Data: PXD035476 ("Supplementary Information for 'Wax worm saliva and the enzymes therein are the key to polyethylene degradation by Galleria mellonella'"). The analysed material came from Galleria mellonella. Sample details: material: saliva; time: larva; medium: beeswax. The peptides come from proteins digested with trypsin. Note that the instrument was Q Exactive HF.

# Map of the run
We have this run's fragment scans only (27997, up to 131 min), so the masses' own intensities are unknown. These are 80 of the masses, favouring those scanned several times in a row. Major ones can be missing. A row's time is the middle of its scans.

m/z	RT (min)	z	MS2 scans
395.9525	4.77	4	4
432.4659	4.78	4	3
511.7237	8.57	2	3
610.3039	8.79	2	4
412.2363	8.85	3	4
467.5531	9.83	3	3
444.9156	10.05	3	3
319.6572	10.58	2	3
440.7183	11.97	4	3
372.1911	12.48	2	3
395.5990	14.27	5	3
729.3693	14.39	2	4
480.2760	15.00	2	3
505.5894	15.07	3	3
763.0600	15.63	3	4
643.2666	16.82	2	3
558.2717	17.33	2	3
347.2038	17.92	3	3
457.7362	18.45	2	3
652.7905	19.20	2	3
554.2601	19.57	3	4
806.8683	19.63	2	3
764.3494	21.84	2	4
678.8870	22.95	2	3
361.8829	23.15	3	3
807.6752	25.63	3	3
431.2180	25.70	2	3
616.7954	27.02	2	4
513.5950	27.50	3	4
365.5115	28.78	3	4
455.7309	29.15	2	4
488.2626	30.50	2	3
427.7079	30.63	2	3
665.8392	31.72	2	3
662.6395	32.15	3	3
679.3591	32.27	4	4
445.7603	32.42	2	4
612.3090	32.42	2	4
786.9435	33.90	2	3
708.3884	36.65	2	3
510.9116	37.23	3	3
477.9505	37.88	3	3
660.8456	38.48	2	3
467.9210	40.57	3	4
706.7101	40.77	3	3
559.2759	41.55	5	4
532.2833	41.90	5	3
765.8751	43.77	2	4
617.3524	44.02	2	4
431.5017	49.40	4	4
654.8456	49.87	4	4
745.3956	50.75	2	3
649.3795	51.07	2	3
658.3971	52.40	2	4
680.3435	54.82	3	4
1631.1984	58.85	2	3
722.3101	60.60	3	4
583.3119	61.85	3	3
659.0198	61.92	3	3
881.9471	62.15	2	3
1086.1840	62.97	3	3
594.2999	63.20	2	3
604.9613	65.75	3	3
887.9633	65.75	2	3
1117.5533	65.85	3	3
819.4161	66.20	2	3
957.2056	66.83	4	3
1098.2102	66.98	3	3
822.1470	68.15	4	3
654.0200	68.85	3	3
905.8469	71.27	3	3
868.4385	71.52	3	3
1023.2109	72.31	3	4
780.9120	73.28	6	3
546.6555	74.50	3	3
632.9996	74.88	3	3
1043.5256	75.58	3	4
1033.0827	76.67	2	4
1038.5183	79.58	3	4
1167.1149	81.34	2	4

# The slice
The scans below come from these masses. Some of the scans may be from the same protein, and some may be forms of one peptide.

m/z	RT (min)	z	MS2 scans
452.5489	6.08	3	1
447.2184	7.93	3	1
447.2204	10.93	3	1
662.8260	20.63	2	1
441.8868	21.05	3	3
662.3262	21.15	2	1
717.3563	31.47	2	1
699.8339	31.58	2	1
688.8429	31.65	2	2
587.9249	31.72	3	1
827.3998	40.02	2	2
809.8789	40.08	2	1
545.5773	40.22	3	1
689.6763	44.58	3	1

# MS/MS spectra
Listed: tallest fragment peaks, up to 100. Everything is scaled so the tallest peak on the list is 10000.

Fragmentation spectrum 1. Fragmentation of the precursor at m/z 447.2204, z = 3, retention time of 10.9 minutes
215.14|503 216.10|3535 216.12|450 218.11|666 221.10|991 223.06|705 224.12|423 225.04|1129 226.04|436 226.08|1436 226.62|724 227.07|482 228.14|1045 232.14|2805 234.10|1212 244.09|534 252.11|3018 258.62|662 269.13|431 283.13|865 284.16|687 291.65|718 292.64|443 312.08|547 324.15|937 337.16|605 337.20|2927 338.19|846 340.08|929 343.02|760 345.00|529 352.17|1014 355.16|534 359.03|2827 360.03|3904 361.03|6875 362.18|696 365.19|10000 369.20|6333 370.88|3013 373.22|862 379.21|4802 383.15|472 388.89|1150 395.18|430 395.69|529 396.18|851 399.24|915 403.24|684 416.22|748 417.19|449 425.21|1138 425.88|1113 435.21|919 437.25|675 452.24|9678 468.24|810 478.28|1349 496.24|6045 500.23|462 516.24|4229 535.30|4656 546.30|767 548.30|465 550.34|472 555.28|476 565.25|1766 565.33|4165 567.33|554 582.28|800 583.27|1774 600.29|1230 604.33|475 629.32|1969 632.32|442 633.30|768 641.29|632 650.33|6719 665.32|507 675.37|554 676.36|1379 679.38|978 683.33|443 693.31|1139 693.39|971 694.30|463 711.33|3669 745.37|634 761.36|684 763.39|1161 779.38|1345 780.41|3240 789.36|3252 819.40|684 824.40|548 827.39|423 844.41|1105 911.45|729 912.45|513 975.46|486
Best hit: HGGIMSQIM[+15.9949]HGR
Probability correct: 99%
Could also be: none close
Protein: Scolexin (SCA, A0A3G1T190)
Annotated peaks:
ion	m/z
a3	224.12
y4-CH4SO(2+)	226.62
internal GGI	228.14
y2	232.14
b3-H2O	234.10
b3	252.11
y4(2+)	258.62
b6-H2O(2+)	283.13
a4	337.20
y3-NH3	352.17
b4	365.19
y3	369.20
precursor-CH4SO(3+)	425.88
y4-CH4SO	452.24
a5	468.24
b5	496.24
y4	516.24
b6-H2O	565.25
b6	583.27
y5	629.32
a7	683.33
b7-H2O	693.31
b7-NH3	694.30
b7	711.33
y7-CH4SO	780.41
y7-NH3	827.39
y7	844.41
y8-CH4SO	911.45
y8	975.46

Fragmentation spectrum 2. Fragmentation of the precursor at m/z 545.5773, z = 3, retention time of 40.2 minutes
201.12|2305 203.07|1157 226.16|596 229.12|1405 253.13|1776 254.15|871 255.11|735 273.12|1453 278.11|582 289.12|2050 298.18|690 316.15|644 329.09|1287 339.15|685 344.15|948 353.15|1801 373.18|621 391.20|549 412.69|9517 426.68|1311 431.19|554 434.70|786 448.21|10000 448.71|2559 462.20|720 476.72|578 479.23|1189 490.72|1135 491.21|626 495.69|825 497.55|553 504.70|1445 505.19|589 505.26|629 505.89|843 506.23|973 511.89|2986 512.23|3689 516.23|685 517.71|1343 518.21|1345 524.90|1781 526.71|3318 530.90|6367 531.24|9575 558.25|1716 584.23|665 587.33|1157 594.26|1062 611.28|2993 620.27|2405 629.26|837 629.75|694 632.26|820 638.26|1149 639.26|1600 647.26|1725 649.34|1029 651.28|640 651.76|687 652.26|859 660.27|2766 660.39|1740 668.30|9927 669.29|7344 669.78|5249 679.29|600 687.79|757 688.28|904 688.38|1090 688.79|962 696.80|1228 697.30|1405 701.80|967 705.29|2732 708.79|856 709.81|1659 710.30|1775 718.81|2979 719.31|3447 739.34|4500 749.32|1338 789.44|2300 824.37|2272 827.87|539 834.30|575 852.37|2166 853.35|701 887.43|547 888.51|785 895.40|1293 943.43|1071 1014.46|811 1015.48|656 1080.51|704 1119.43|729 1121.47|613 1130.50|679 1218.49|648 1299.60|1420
Best hit: TPVGLDAGFAGYGTDR, carrying a calcium ion in place of two protons (+37.947 Da) at an undetermined site
Probability correct: 90%
Could also be: none close
Protein: Scolexin (SCA, A0A3G1T190)
Annotated peaks:
ion	m/z
internal PVG	254.15
y2-NH3	273.12
internal GYG	278.11
b3	298.18
y3-H2O	373.18
y3	391.20
y4-NH3	431.19
y8-H2O(2+)	434.70
y4	448.21
y15(3+)	511.89
y15(3+) 13C	512.23
y11(2+)	584.23
y5-NH3	594.26
y5	611.28
y12-NH3(2+)	632.26
y6-NH3	651.28
y13-H2O(2+)	660.27
y6	668.30
y13(2+)	669.29
y14-H2O(2+)	709.81
y14-NH3(2+)	710.30
y14(2+)	718.81
y14(2+) 13C	719.31
y7	739.34
b8	749.32
y9	943.43
y10	1014.46

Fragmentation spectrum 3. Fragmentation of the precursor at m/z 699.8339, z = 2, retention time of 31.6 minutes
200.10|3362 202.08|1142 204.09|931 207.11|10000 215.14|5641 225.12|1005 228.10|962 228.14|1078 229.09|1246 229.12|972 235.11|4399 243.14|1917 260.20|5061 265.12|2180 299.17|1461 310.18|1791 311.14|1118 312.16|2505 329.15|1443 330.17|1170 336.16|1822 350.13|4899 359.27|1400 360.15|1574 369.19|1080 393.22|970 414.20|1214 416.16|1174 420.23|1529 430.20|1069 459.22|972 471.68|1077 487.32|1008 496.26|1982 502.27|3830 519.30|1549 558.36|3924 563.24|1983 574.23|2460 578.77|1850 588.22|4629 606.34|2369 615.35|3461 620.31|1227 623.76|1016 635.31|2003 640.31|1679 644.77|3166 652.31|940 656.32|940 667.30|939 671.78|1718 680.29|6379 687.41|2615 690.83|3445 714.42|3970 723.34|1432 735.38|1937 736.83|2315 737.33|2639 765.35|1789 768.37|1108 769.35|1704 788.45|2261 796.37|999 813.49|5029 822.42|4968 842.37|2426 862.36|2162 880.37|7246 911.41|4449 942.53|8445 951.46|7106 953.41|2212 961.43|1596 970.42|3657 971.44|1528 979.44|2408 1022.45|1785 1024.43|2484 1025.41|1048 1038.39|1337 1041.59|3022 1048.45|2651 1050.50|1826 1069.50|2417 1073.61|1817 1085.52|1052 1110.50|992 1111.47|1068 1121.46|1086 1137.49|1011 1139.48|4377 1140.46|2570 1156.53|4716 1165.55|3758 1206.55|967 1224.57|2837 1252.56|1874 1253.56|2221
Best hit: ELSVQADDVC[+57.0215]LK plus a sodium ion in place of a proton (+21.982 Da), site not determined
Probability correct: 90%
Could also be: none close
Protein: Scolexin (SCA, A0A3G1T190)
Annotated peaks:
ion	m/z
a2	215.14
b2-H2O	225.12
b2	243.14
y2	260.20
internal VQA	299.17
b3-H2O	312.16
b3	330.17
y3	420.23
y4-NH3	502.27
y4	519.30
y10(2+)	578.77
y11(2+)	635.31
precursor-H2O(2+)	690.83
b7	765.35
y7	842.37
b8-H2O	862.36
b8	880.37
y8-NH3	953.41
b9-H2O	961.43
y8	970.42
b9	979.44
y9	1069.50
a10	1111.47
b10-H2O	1121.46
b10	1139.48
y10	1156.53
b11	1252.56
b11 13C	1253.56

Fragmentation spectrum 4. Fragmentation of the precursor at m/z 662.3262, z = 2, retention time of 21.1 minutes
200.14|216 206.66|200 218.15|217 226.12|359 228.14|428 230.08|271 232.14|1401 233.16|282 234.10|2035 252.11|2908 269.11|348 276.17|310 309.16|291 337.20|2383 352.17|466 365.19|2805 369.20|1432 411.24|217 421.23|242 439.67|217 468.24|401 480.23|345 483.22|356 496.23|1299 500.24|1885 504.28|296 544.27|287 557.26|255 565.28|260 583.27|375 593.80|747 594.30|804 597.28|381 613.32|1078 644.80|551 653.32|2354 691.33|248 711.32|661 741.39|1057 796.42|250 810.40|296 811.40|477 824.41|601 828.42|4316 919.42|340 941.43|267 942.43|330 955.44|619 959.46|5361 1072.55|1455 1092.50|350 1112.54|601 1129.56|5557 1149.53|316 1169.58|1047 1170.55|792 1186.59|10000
Compared with scan 1, this peptide measures about 16.00 Da lighter. Shared peaks include that scan's b3, b4, b5, b6, b7, y2 and y3. Shifted by that mass: scan 1's y4 to 500.24, y5 to 613.32, y7 to 828.42, y8 to 959.46.
Best hit: HGGIMSQIMHGR
Probability correct: 99%
Could also be: none close
Protein: Scolexin (SCA, A0A3G1T190)
Annotated peaks:
ion	m/z
internal GGI	228.14
y2	232.14
b3-H2O	234.10
b3	252.11
internal MH	269.11
a4	337.20
y3-NH3	352.17
b4	365.19
y3	369.20
a5	468.24
y8(2+)	480.23
y4-NH3	483.22
b5	496.23
y4	500.24
y10(2+)	565.28
b6	583.27
y11(2+)	593.80
y11(2+) 13C	594.30
y5	613.32
precursor-H2O(2+)	653.32
b7	711.32
y6	741.39
y7-H2O	810.40
y7-NH3	811.40
b8	824.41
y7	828.42
y8-H2O	941.43
y8-NH3	942.43
b9	955.44
y8	959.46
y9	1072.55
b10	1092.50
y10-NH3	1112.54
y10	1129.56
b11	1149.53
y11	1186.59

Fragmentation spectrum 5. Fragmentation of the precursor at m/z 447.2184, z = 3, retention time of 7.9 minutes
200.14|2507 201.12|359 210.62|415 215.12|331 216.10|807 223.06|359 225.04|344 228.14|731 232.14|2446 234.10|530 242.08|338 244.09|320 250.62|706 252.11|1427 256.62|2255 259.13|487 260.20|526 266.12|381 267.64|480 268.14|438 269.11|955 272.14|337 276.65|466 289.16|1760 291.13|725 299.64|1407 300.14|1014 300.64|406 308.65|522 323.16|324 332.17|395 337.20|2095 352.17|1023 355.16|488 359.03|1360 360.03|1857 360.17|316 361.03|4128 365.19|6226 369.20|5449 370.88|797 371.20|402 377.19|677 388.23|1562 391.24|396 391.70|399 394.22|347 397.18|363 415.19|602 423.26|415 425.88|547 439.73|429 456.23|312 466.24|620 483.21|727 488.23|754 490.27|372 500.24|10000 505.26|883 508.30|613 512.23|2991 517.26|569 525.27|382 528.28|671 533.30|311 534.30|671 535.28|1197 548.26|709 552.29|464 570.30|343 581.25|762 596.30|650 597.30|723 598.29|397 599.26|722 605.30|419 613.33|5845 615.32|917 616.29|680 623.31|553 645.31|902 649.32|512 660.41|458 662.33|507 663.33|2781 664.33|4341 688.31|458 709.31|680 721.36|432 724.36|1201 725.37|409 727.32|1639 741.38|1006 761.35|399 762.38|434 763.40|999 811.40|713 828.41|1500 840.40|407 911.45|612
The same precursor as scan 1, but 3 min earlier. A modification may sit on another residue here, which would move the fragments between the two sites. Recurring here: that scan's b3, b4, y2 and y3.
Best hit: HGGIM[+15.9949]SQIMHGR
Probability correct: 99%
Could also be: none close
Protein: Scolexin (SCA, A0A3G1T190)
Annotated peaks:
ion	m/z
y2-NH3	215.12
internal SQ	216.10
internal GGI	228.14
y2	232.14
b3-H2O	234.10
y4(2+)	250.62
b3	252.11
b5(2+)	256.62
internal MH	269.11
b6-H2O(2+)	291.13
a4	337.20
y3-NH3	352.17
b7-H2O(2+)	355.16
b4	365.19
y3	369.20
precursor-CH4SO(3+)	425.88
y8-CH4SO(2+)	456.23
y4-NH3	483.21
y8(2+)	488.23
y4	500.24
b5	512.23
b6-H2O	581.25
y5-NH3	596.30
b6	599.26
y5	613.33
b7-H2O	709.31
y6-NH3	724.36
b7	727.32
y6	741.38
y7	828.41
b8	840.40
y8-CH4SO	911.45

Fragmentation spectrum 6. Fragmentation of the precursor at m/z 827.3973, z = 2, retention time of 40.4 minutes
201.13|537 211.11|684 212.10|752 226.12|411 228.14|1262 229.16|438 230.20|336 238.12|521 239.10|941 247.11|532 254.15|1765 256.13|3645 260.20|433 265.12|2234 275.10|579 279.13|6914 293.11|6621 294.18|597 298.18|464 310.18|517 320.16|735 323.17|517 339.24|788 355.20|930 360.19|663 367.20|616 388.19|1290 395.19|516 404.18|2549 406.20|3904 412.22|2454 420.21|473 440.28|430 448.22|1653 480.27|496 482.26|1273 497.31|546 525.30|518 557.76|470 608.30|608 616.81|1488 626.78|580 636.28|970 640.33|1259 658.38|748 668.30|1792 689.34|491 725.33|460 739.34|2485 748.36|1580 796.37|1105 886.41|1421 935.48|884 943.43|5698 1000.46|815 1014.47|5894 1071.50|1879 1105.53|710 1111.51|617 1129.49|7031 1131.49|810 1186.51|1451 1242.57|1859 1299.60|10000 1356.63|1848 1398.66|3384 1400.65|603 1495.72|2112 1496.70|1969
Relative to scan 2, this peptide measures about 19.07 Da heavier. Recurring here: that scan's y4, y6, y7, y9 and y10.
Best hit: [+57.0215]-TPVGLDAGFAGYGTDR
Probability correct: 80%
Could also be: something else - 20%
Protein: Scolexin (SCA, A0A3G1T190), if the peptide is right
Annotated peaks:
ion	m/z
a2	228.14
b2-H2O	238.12
internal PVG	254.15
b2	256.13
b3	355.20
b4	412.22
y4	448.22
internal PVGLD	482.26
a5	497.31
b5	525.30
b6	640.33
y6	668.30
y7	739.34
y15(2+)	748.36
y8	886.41
y9	943.43
y10	1014.47
y11	1129.49
y12	1242.57
y13	1299.60
y14	1398.66
y15	1495.72

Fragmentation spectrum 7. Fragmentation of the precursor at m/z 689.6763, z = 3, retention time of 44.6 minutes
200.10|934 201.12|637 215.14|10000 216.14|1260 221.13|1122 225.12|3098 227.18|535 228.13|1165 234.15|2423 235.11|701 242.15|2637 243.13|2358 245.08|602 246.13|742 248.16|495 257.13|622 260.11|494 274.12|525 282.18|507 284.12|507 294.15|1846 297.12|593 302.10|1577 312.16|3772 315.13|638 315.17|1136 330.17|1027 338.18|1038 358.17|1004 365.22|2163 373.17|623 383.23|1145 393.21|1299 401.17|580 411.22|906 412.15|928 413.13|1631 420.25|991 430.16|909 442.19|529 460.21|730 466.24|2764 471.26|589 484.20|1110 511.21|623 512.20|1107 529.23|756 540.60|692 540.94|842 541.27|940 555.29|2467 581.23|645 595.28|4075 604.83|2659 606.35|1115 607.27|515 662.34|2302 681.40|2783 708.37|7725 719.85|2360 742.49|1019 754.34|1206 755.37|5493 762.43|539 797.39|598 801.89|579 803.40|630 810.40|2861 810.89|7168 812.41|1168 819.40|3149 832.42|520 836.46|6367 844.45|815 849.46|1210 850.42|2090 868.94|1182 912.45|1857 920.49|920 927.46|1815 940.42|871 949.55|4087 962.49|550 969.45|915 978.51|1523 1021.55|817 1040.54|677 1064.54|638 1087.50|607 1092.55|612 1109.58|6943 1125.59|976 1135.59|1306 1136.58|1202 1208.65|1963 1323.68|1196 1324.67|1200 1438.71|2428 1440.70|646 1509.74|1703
Best hit: ELSVQADDVC[+57.0215]LKLEQYR selected as M+1
Probability correct: 90%
Could also be: none close
Protein: Scolexin (SCA, A0A3G1T190)
Annotated peaks:
ion	m/z
internal QA	200.10
internal LS	201.12
a2	215.14
b2-H2O	225.12
internal VQ	228.13
b2	243.13
internal C[+57.0215]L-CO	246.13
internal VC[+57.0215]	260.11
internal C[+57.0215]L	274.12
internal ADD	302.10
b3-H2O	312.16
internal QAD	315.13
internal SVQ	315.17
b3	330.17
y2	338.18
internal ADDV	401.17
b4-H2O	411.22
internal QADD	430.16
y3	466.24
y8(2+)	555.29
y4	595.28
y9(2+)	604.83
y10(2+)	662.34
y5	708.37
y11(2+)	719.85
y12(2+)	755.37
y13-H2O(2+)	810.40
y13-NH3(2+)	810.89
y13(2+)	819.40
y6	836.46
y14(2+)	868.94
y15(2+)	912.45
b9-NH3	940.42
y7	949.55
y8-NH3	1092.55
y8	1109.58
y9	1208.65
y10	1323.68
y11	1438.71
y12	1509.74

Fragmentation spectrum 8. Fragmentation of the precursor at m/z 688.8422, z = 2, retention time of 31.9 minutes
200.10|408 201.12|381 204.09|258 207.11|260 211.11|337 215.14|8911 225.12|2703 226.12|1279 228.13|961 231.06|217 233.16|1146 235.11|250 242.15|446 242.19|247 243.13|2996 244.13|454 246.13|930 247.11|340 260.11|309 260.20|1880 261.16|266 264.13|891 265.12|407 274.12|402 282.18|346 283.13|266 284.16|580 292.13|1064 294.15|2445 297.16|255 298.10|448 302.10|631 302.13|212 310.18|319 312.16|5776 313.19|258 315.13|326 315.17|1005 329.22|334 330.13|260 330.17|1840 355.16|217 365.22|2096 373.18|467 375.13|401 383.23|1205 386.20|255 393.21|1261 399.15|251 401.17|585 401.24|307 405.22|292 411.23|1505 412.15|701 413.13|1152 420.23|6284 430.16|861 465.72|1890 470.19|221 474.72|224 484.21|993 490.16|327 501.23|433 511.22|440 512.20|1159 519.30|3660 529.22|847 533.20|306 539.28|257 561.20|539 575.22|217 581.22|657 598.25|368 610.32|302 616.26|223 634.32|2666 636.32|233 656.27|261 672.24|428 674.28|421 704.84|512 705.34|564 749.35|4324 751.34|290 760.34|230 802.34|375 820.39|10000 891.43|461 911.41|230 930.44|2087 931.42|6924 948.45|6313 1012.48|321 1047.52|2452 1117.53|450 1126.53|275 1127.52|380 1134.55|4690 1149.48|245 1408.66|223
Relative to scan 3, the neutral mass is about 21.98 Da lighter. Recurring here: that scan's b2, b3, y2, y3 and y4. Shifted by that mass: that scan's y7 to 820.39, y8 to 948.45, y9 to 1047.52, y10 to 1134.55.
Best hit: ELSVQADDVC[+57.0215]LK
Probability correct: 99%
Could also be: none close
Protein: Scolexin (SCA, A0A3G1T190)
Annotated peaks:
ion	m/z
internal QA	200.10
internal LS	201.12
a2	215.14
b2-H2O	225.12
internal VQ	228.13
internal DD	231.06
y2-H2O	242.19
b2	243.13
internal C[+57.0215]L-CO	246.13
internal VC[+57.0215]	260.11
y2	260.20
internal C[+57.0215]L	274.12
internal SVQ-H2O	297.16
internal ADD	302.10
b3-H2O	312.16
internal QAD	315.13
internal SVQ	315.17
internal DDV	330.13
b3	330.17
internal DVC[+57.0215]	375.13
internal SVQA	386.20
internal ADDV	401.17
b4-H2O	411.23
y3	420.23
internal QADD	430.16
y8-H2O(2+)	465.72
y8(2+)	474.72
internal DDVC[+57.0215]	490.16
y4	519.30
b5-H2O	539.28
b6-H2O	610.32
y5	634.32
y6	749.35
y7	820.39
y8-H2O	930.44
y8-NH3	931.42
y8	948.45
y9	1047.52
y10-NH3	1117.53
y10	1134.55

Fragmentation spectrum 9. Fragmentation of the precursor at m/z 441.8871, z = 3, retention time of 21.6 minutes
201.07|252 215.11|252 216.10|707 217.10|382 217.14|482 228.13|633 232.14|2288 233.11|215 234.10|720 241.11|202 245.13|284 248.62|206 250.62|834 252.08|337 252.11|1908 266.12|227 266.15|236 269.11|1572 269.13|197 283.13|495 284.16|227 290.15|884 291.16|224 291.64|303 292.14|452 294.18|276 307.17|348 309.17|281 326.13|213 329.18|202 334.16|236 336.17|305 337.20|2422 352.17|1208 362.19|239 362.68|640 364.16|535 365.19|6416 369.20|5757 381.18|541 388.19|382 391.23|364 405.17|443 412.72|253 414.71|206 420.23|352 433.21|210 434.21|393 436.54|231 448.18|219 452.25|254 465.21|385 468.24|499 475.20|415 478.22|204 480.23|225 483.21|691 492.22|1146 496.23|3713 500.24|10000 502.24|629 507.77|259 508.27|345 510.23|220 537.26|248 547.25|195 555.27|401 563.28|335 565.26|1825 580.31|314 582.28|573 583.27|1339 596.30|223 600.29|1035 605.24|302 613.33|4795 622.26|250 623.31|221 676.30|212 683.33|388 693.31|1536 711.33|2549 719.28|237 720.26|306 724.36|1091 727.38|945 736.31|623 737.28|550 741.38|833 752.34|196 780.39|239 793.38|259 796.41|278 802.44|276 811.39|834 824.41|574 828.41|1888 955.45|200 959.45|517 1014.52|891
The same neutral mass as scan 4, at another charge and at about the same time. The peaks in common include that scan's y2, y3, y4, y5, y6, y7, y8 and y8(2+).
Best hit: HGGIMSQIMHGR
Probability correct: 99%
Could also be: none close
Protein: Scolexin (SCA, A0A3G1T190)
Annotated peaks:
ion	m/z
y2-NH3	215.11
internal SQ	216.10
internal IM-CO	217.14
internal GGI	228.13
y2	232.14
b3-H2O	234.10
internal MH-CO	241.11
internal IM	245.13
b5(2+)	248.62
y4(2+)	250.62
b3	252.11
internal MH	269.11
b6-H2O(2+)	283.13
b6(2+)	292.14
y5(2+)	307.17
internal MHG	326.13
internal SQI	329.18
a4	337.20
y3-NH3	352.17
y6-NH3(2+)	362.68
b4	365.19
y3	369.20
y7(2+)	414.71
a5	468.24
b9(2+)	478.22
y8(2+)	480.23
y4-NH3	483.21
b5	496.23
y4	500.24
a6	555.27
b6-H2O	565.26
b6	583.27
y5-NH3	596.30
y5	613.33
a7	683.33
b7-H2O	693.31
b7	711.33
y6-NH3	724.36
y6	741.38
a8	796.41
y7-NH3	811.39
b8	824.41
y7	828.41
b9	955.45
y8	959.45

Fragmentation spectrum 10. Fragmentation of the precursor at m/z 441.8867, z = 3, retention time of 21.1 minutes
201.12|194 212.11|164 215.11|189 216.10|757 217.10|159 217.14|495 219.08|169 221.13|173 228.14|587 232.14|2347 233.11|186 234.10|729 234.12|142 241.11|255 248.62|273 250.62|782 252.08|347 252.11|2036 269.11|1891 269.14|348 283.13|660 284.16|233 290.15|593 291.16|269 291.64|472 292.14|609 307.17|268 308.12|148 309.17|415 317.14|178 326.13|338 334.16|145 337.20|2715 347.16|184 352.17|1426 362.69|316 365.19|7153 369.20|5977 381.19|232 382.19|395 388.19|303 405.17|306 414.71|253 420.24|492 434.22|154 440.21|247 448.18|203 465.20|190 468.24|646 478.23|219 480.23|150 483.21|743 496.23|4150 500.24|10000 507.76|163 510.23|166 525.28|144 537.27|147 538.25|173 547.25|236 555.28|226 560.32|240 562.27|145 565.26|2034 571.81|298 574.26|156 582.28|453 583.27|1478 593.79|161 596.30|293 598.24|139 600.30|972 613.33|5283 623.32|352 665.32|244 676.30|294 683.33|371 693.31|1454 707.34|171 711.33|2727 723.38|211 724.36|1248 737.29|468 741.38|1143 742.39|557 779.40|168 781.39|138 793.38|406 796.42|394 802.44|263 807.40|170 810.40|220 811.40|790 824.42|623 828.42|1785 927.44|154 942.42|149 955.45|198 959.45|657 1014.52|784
The same neutral mass as scan 4, at another charge and at about the same time. The peaks in common include that scan's y3, y4, y5, y6, y7, y8, y8(2+) and y11(2+).
Best hit: HGGIMSQIMHGR
Probability correct: 99%
Could also be: none close
Protein: Scolexin (SCA, A0A3G1T190)
Annotated peaks:
ion	m/z
y2-NH3	215.11
internal SQ	216.10
internal SQ 13C	217.10
internal MS	219.08
internal GGI	228.14
y2	232.14
b3-H2O	234.10
internal MH-CO	241.11
b5(2+)	248.62
y4(2+)	250.62
b3	252.11
internal MH	269.11
b6-H2O(2+)	283.13
b6(2+)	292.14
y5(2+)	307.17
internal MHG	326.13
a4	337.20
b7-H2O(2+)	347.16
y3-NH3	352.17
y6-NH3(2+)	362.69
b4	365.19
y3	369.20
internal IMH	382.19
y7(2+)	414.71
a5	468.24
b9(2+)	478.23
y8(2+)	480.23
y4-NH3	483.21
b5	496.23
y4	500.24
a6	555.28
b6-H2O	565.26
b6	583.27
y11(2+)	593.79
y5-NH3	596.30
y5	613.33
a7	683.33
b7-H2O	693.31
b7	711.33
y6-NH3	724.36
y6	741.38
a8	796.42
y7-H2O	810.40
y7-NH3	811.40
b8	824.42
y7	828.42
b9	955.45
y8	959.45

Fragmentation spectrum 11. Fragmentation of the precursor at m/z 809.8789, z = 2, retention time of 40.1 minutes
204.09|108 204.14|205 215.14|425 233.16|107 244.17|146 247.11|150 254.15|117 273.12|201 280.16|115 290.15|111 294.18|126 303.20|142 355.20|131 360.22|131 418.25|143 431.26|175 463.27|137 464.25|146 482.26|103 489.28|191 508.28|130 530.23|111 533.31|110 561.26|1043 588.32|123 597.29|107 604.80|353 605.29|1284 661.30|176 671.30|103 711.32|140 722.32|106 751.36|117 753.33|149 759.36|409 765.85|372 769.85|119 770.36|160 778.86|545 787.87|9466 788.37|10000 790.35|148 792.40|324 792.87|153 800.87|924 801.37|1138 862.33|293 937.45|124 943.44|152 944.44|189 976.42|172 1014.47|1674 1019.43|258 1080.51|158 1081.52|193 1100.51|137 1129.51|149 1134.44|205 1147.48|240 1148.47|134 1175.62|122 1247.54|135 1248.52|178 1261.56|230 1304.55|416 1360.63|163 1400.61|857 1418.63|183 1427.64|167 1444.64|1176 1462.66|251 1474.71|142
Best hit: TPVGLDAGFAGYGTDR with a sodium ion in place of a proton (+21.982 Da) (unlocalised)
Probability correct: 40%
Could also be: something else - 60%
Protein: Scolexin (SCA, A0A3G1T190), if the peptide is right
Annotated peaks:
ion	m/z
internal PVG	254.15
y2-NH3	273.12
b3-H2O	280.16
y2	290.15
b4	355.20
b6	605.29
y13(2+)	661.30
y15(2+)	759.36
precursor-H2O(2+)	800.87
precursor-NH3(2+)	801.37
y9	943.44
y10	1014.47
y11-NH3	1134.44
y12-NH3	1247.54
y13-NH3	1304.55
b15	1444.64

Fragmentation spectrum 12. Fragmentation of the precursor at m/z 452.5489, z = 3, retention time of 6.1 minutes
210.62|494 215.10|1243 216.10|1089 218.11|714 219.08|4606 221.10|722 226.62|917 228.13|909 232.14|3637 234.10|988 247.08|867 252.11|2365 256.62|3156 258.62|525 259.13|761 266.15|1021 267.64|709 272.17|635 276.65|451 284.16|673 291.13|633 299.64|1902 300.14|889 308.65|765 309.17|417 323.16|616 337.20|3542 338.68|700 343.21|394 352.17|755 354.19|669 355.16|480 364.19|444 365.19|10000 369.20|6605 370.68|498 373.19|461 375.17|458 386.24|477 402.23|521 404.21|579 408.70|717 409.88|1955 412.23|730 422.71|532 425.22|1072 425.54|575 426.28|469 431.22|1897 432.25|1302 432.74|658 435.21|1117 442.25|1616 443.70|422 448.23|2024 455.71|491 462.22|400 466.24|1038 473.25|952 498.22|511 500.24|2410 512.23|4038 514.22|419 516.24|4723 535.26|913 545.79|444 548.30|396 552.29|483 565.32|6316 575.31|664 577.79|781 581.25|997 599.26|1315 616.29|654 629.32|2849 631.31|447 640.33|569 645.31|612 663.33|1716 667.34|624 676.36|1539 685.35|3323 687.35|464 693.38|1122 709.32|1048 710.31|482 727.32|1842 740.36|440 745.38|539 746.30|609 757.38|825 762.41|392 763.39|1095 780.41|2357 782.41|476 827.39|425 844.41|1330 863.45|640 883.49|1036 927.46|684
Compared with scan 1, this peptide measures about 15.99 Da heavier. Shared peaks include scan 1's b3, b4, y2, y3, y4, y4(2+), y5 and y7. Moved by the same mass: scan 1's b5 to 512.23, b6 to 599.26, b7 to 727.32.
Best hit: HGGIM[+15.9949]SQIM[+15.9949]HGR
Probability correct: 99%
Could also be: none close
Protein: Scolexin (SCA, A0A3G1T190)
Annotated peaks:
ion	m/z
y4-CH4SO(2+)	226.62
internal GGI	228.13
y2	232.14
b3-H2O	234.10
b3	252.11
b5(2+)	256.62
y4(2+)	258.62
b6-H2O(2+)	291.13
a4	337.20
y3-NH3	352.17
b7-H2O(2+)	355.16
b4	365.19
y3	369.20
y6-NH3(2+)	370.68
y7(2+)	422.71
precursor-CH4SO(3+)	431.22
b5-CH4SO	448.23
y4-H2O	498.22
b5	512.23
y4	516.24
b6-CH4SO	535.26
y5-CH4SO	565.32
b6-H2O	581.25
b6	599.26
y5	629.32
y6-CH4SO	693.38
b7-H2O	709.32
b7	727.32
y6-NH3	740.36
y6	757.38
y7-CH4SO	780.41
y7-NH3	827.39
y7	844.41

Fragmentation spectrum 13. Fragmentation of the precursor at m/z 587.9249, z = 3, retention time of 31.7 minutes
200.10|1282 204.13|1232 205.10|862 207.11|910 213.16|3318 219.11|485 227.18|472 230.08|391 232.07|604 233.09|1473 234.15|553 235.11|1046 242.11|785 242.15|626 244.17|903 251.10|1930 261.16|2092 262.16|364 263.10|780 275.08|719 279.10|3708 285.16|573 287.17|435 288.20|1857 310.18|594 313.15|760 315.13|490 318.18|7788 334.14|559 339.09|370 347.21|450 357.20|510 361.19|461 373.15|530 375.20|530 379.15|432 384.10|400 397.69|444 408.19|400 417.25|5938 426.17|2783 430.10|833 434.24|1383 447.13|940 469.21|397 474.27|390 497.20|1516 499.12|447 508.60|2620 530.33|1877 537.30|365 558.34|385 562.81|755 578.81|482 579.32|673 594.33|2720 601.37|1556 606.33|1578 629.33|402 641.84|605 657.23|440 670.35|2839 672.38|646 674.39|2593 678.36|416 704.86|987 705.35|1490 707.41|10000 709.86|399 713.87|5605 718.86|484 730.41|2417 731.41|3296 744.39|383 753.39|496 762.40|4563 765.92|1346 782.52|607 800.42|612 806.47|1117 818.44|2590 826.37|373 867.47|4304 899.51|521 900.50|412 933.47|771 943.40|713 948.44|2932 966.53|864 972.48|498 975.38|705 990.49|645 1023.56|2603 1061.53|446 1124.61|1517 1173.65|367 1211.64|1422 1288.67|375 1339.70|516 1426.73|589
Best hit: YDFAC[+57.0215]NGDSGSGLVGGGK selected as M+1
Probability correct: 95%
Could also be: none close
Protein: Scolexin (SCA, A0A3G1T190)
Annotated peaks:
ion	m/z
y2	204.13
a2	251.10
y3	261.16
b2	279.10
y4	318.18
internal DFA	334.14
y9-H2O(2+)	357.20
internal FAC[+57.0215]	379.15
y5	417.25
b3	426.17
internal C[+57.0215]NGD	447.13
a4	469.21
b4	497.20
y6	530.33
b5	657.23
y8	674.39
y9	731.41
y10-H2O	800.42
y10	818.44
y11	933.47
y12-H2O	972.48
y12	990.49

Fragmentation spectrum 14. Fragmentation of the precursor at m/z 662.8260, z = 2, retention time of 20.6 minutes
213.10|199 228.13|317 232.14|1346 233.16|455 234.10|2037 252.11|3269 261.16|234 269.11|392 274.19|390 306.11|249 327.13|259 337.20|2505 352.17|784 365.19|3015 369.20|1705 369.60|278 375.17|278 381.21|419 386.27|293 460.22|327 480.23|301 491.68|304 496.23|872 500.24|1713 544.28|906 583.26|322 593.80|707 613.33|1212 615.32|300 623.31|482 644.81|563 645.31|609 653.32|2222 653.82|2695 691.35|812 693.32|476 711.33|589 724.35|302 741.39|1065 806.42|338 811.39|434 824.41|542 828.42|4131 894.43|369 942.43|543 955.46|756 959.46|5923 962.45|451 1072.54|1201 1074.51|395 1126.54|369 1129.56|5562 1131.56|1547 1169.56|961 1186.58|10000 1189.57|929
Best hit: HGGIMSQIMHGR selected as M+1
Probability correct: 99%
Could also be: none close
Protein: Scolexin (SCA, A0A3G1T190)
Annotated peaks:
ion	m/z
internal GGI	228.13
y2	232.14
b3-H2O	234.10
b3	252.11
internal MH	269.11
a4	337.20
y3-NH3	352.17
b4	365.19
y3	369.20
internal IMSQ	460.22
y8(2+)	480.23
b5	496.23
y4	500.24
b6	583.26
y11(2+)	593.80
y5	613.33
precursor-H2O(2+)	653.32
precursor-H2O(2+) 13C	653.82
b7-H2O	693.32
b7	711.33
y6-NH3	724.35
y6	741.39
y7-NH3	811.39
b8	824.41
y7	828.42
y8-NH3	942.43
b9	955.46
y8	959.46
y9	1072.54
y10	1129.56
y11-NH3	1169.56
y11	1186.58

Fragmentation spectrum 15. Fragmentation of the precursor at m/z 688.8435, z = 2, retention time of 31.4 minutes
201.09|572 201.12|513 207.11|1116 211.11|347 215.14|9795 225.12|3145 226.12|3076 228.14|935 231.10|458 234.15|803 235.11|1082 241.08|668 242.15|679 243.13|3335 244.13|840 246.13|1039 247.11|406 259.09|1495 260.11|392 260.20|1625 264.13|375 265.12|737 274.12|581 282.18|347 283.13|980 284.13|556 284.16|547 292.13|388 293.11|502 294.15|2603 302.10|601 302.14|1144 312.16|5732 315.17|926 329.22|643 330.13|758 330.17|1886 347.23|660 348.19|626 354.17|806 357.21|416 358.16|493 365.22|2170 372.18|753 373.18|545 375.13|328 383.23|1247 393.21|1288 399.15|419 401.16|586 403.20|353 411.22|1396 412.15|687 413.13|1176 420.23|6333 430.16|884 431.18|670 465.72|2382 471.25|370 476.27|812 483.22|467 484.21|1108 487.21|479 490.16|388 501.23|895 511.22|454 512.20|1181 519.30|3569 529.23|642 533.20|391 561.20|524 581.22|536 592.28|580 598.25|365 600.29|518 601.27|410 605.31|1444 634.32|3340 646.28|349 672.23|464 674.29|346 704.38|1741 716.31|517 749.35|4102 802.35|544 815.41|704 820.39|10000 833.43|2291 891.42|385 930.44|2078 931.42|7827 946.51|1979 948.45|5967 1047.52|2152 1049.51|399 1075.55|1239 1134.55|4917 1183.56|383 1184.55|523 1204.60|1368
Same precursor as scan 8. The peaks in common include scan 8's y3, y4, y5, y6, y7, y8, y9 and y10.
Best hit: ELSVQADDVC[+57.0215]LK
Probability correct: 99%
Could also be: none close
Protein: Scolexin (SCA, A0A3G1T190)
Annotated peaks:
ion	m/z
internal LS	201.12
a2	215.14
b2-H2O	225.12
internal VQ	228.14
b2	243.13
internal VC[+57.0215]	260.11
y2	260.20
internal ADD	302.10
b3-H2O	312.16
internal SVQ	315.17
internal DDV	330.13
b3	330.17
internal DVC[+57.0215]	375.13
internal ADDV	401.16
y3-NH3	403.20
b4-H2O	411.22
y3	420.23
internal QADD	430.16
y8-H2O(2+)	465.72
internal DDVC[+57.0215]	490.16
y4	519.30
y5	634.32
y6	749.35
y7	820.39
y8-H2O	930.44
y8-NH3	931.42
y8	948.45
y9	1047.52
y10	1134.55

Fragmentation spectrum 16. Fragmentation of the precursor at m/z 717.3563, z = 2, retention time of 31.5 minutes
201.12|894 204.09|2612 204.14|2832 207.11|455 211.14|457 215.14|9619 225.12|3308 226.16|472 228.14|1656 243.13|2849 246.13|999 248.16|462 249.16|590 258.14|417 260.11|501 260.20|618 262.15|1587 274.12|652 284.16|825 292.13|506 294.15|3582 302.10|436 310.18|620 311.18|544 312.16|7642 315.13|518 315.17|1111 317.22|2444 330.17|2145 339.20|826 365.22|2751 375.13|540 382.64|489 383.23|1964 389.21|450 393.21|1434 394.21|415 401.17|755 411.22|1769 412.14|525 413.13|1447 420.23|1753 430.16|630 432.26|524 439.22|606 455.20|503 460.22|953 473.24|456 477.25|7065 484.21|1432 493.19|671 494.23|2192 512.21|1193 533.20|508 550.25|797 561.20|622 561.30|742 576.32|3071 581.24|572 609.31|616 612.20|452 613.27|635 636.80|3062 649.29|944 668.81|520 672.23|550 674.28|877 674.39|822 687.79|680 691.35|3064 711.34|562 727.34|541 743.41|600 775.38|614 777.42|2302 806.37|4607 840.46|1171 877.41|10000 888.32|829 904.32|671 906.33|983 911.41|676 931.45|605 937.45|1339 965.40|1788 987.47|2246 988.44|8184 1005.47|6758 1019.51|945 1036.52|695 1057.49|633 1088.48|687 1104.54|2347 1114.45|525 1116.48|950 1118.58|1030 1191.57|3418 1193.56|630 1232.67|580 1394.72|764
Best hit: not identified

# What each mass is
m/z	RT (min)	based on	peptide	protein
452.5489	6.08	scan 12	HGGIM[+15.9949]SQIM[+15.9949]HGR	SCA
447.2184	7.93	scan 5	HGGIM[+15.9949]SQIMHGR	SCA
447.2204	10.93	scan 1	HGGIMSQIM[+15.9949]HGR	SCA
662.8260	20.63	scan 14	HGGIMSQIMHGR selected as M+1	SCA
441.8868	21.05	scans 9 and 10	HGGIMSQIMHGR	SCA
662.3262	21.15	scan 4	HGGIMSQIMHGR	SCA
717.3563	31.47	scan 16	unknown	-
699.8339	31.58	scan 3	ELSVQADDVC[+57.0215]LK plus a sodium ion in place of a proton (+21.982 Da), site not determined	SCA
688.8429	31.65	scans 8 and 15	ELSVQADDVC[+57.0215]LK	SCA
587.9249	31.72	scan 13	YDFAC[+57.0215]NGDSGSGLVGGGK selected as M+1	SCA
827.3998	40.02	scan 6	[+57.0215]-TPVGLDAGFAGYGTDR (uncertain)	SCA, if the peptide is right
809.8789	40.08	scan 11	TPVGLDAGFAGYGTDR plus a sodium ion in place of a proton (+21.982 Da), site not determined (only a guess)	SCA, if the peptide is right
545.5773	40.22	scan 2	TPVGLDAGFAGYGTDR, carrying a calcium ion in place of two protons (+37.947 Da) at an undetermined site	SCA
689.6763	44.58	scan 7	ELSVQADDVC[+57.0215]LKLEQYR selected as M+1	SCA

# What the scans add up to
- Scans 1, 2, 3, 4, 5, 7, 8, 9, 10, 12, 13, 14 and 15: 5 peptides of Scolexin (SCA, A0A3G1T190). These scans cover residues 174-218 and 232-249 of its 288 residues. Scans 6 and 11 may belong here too.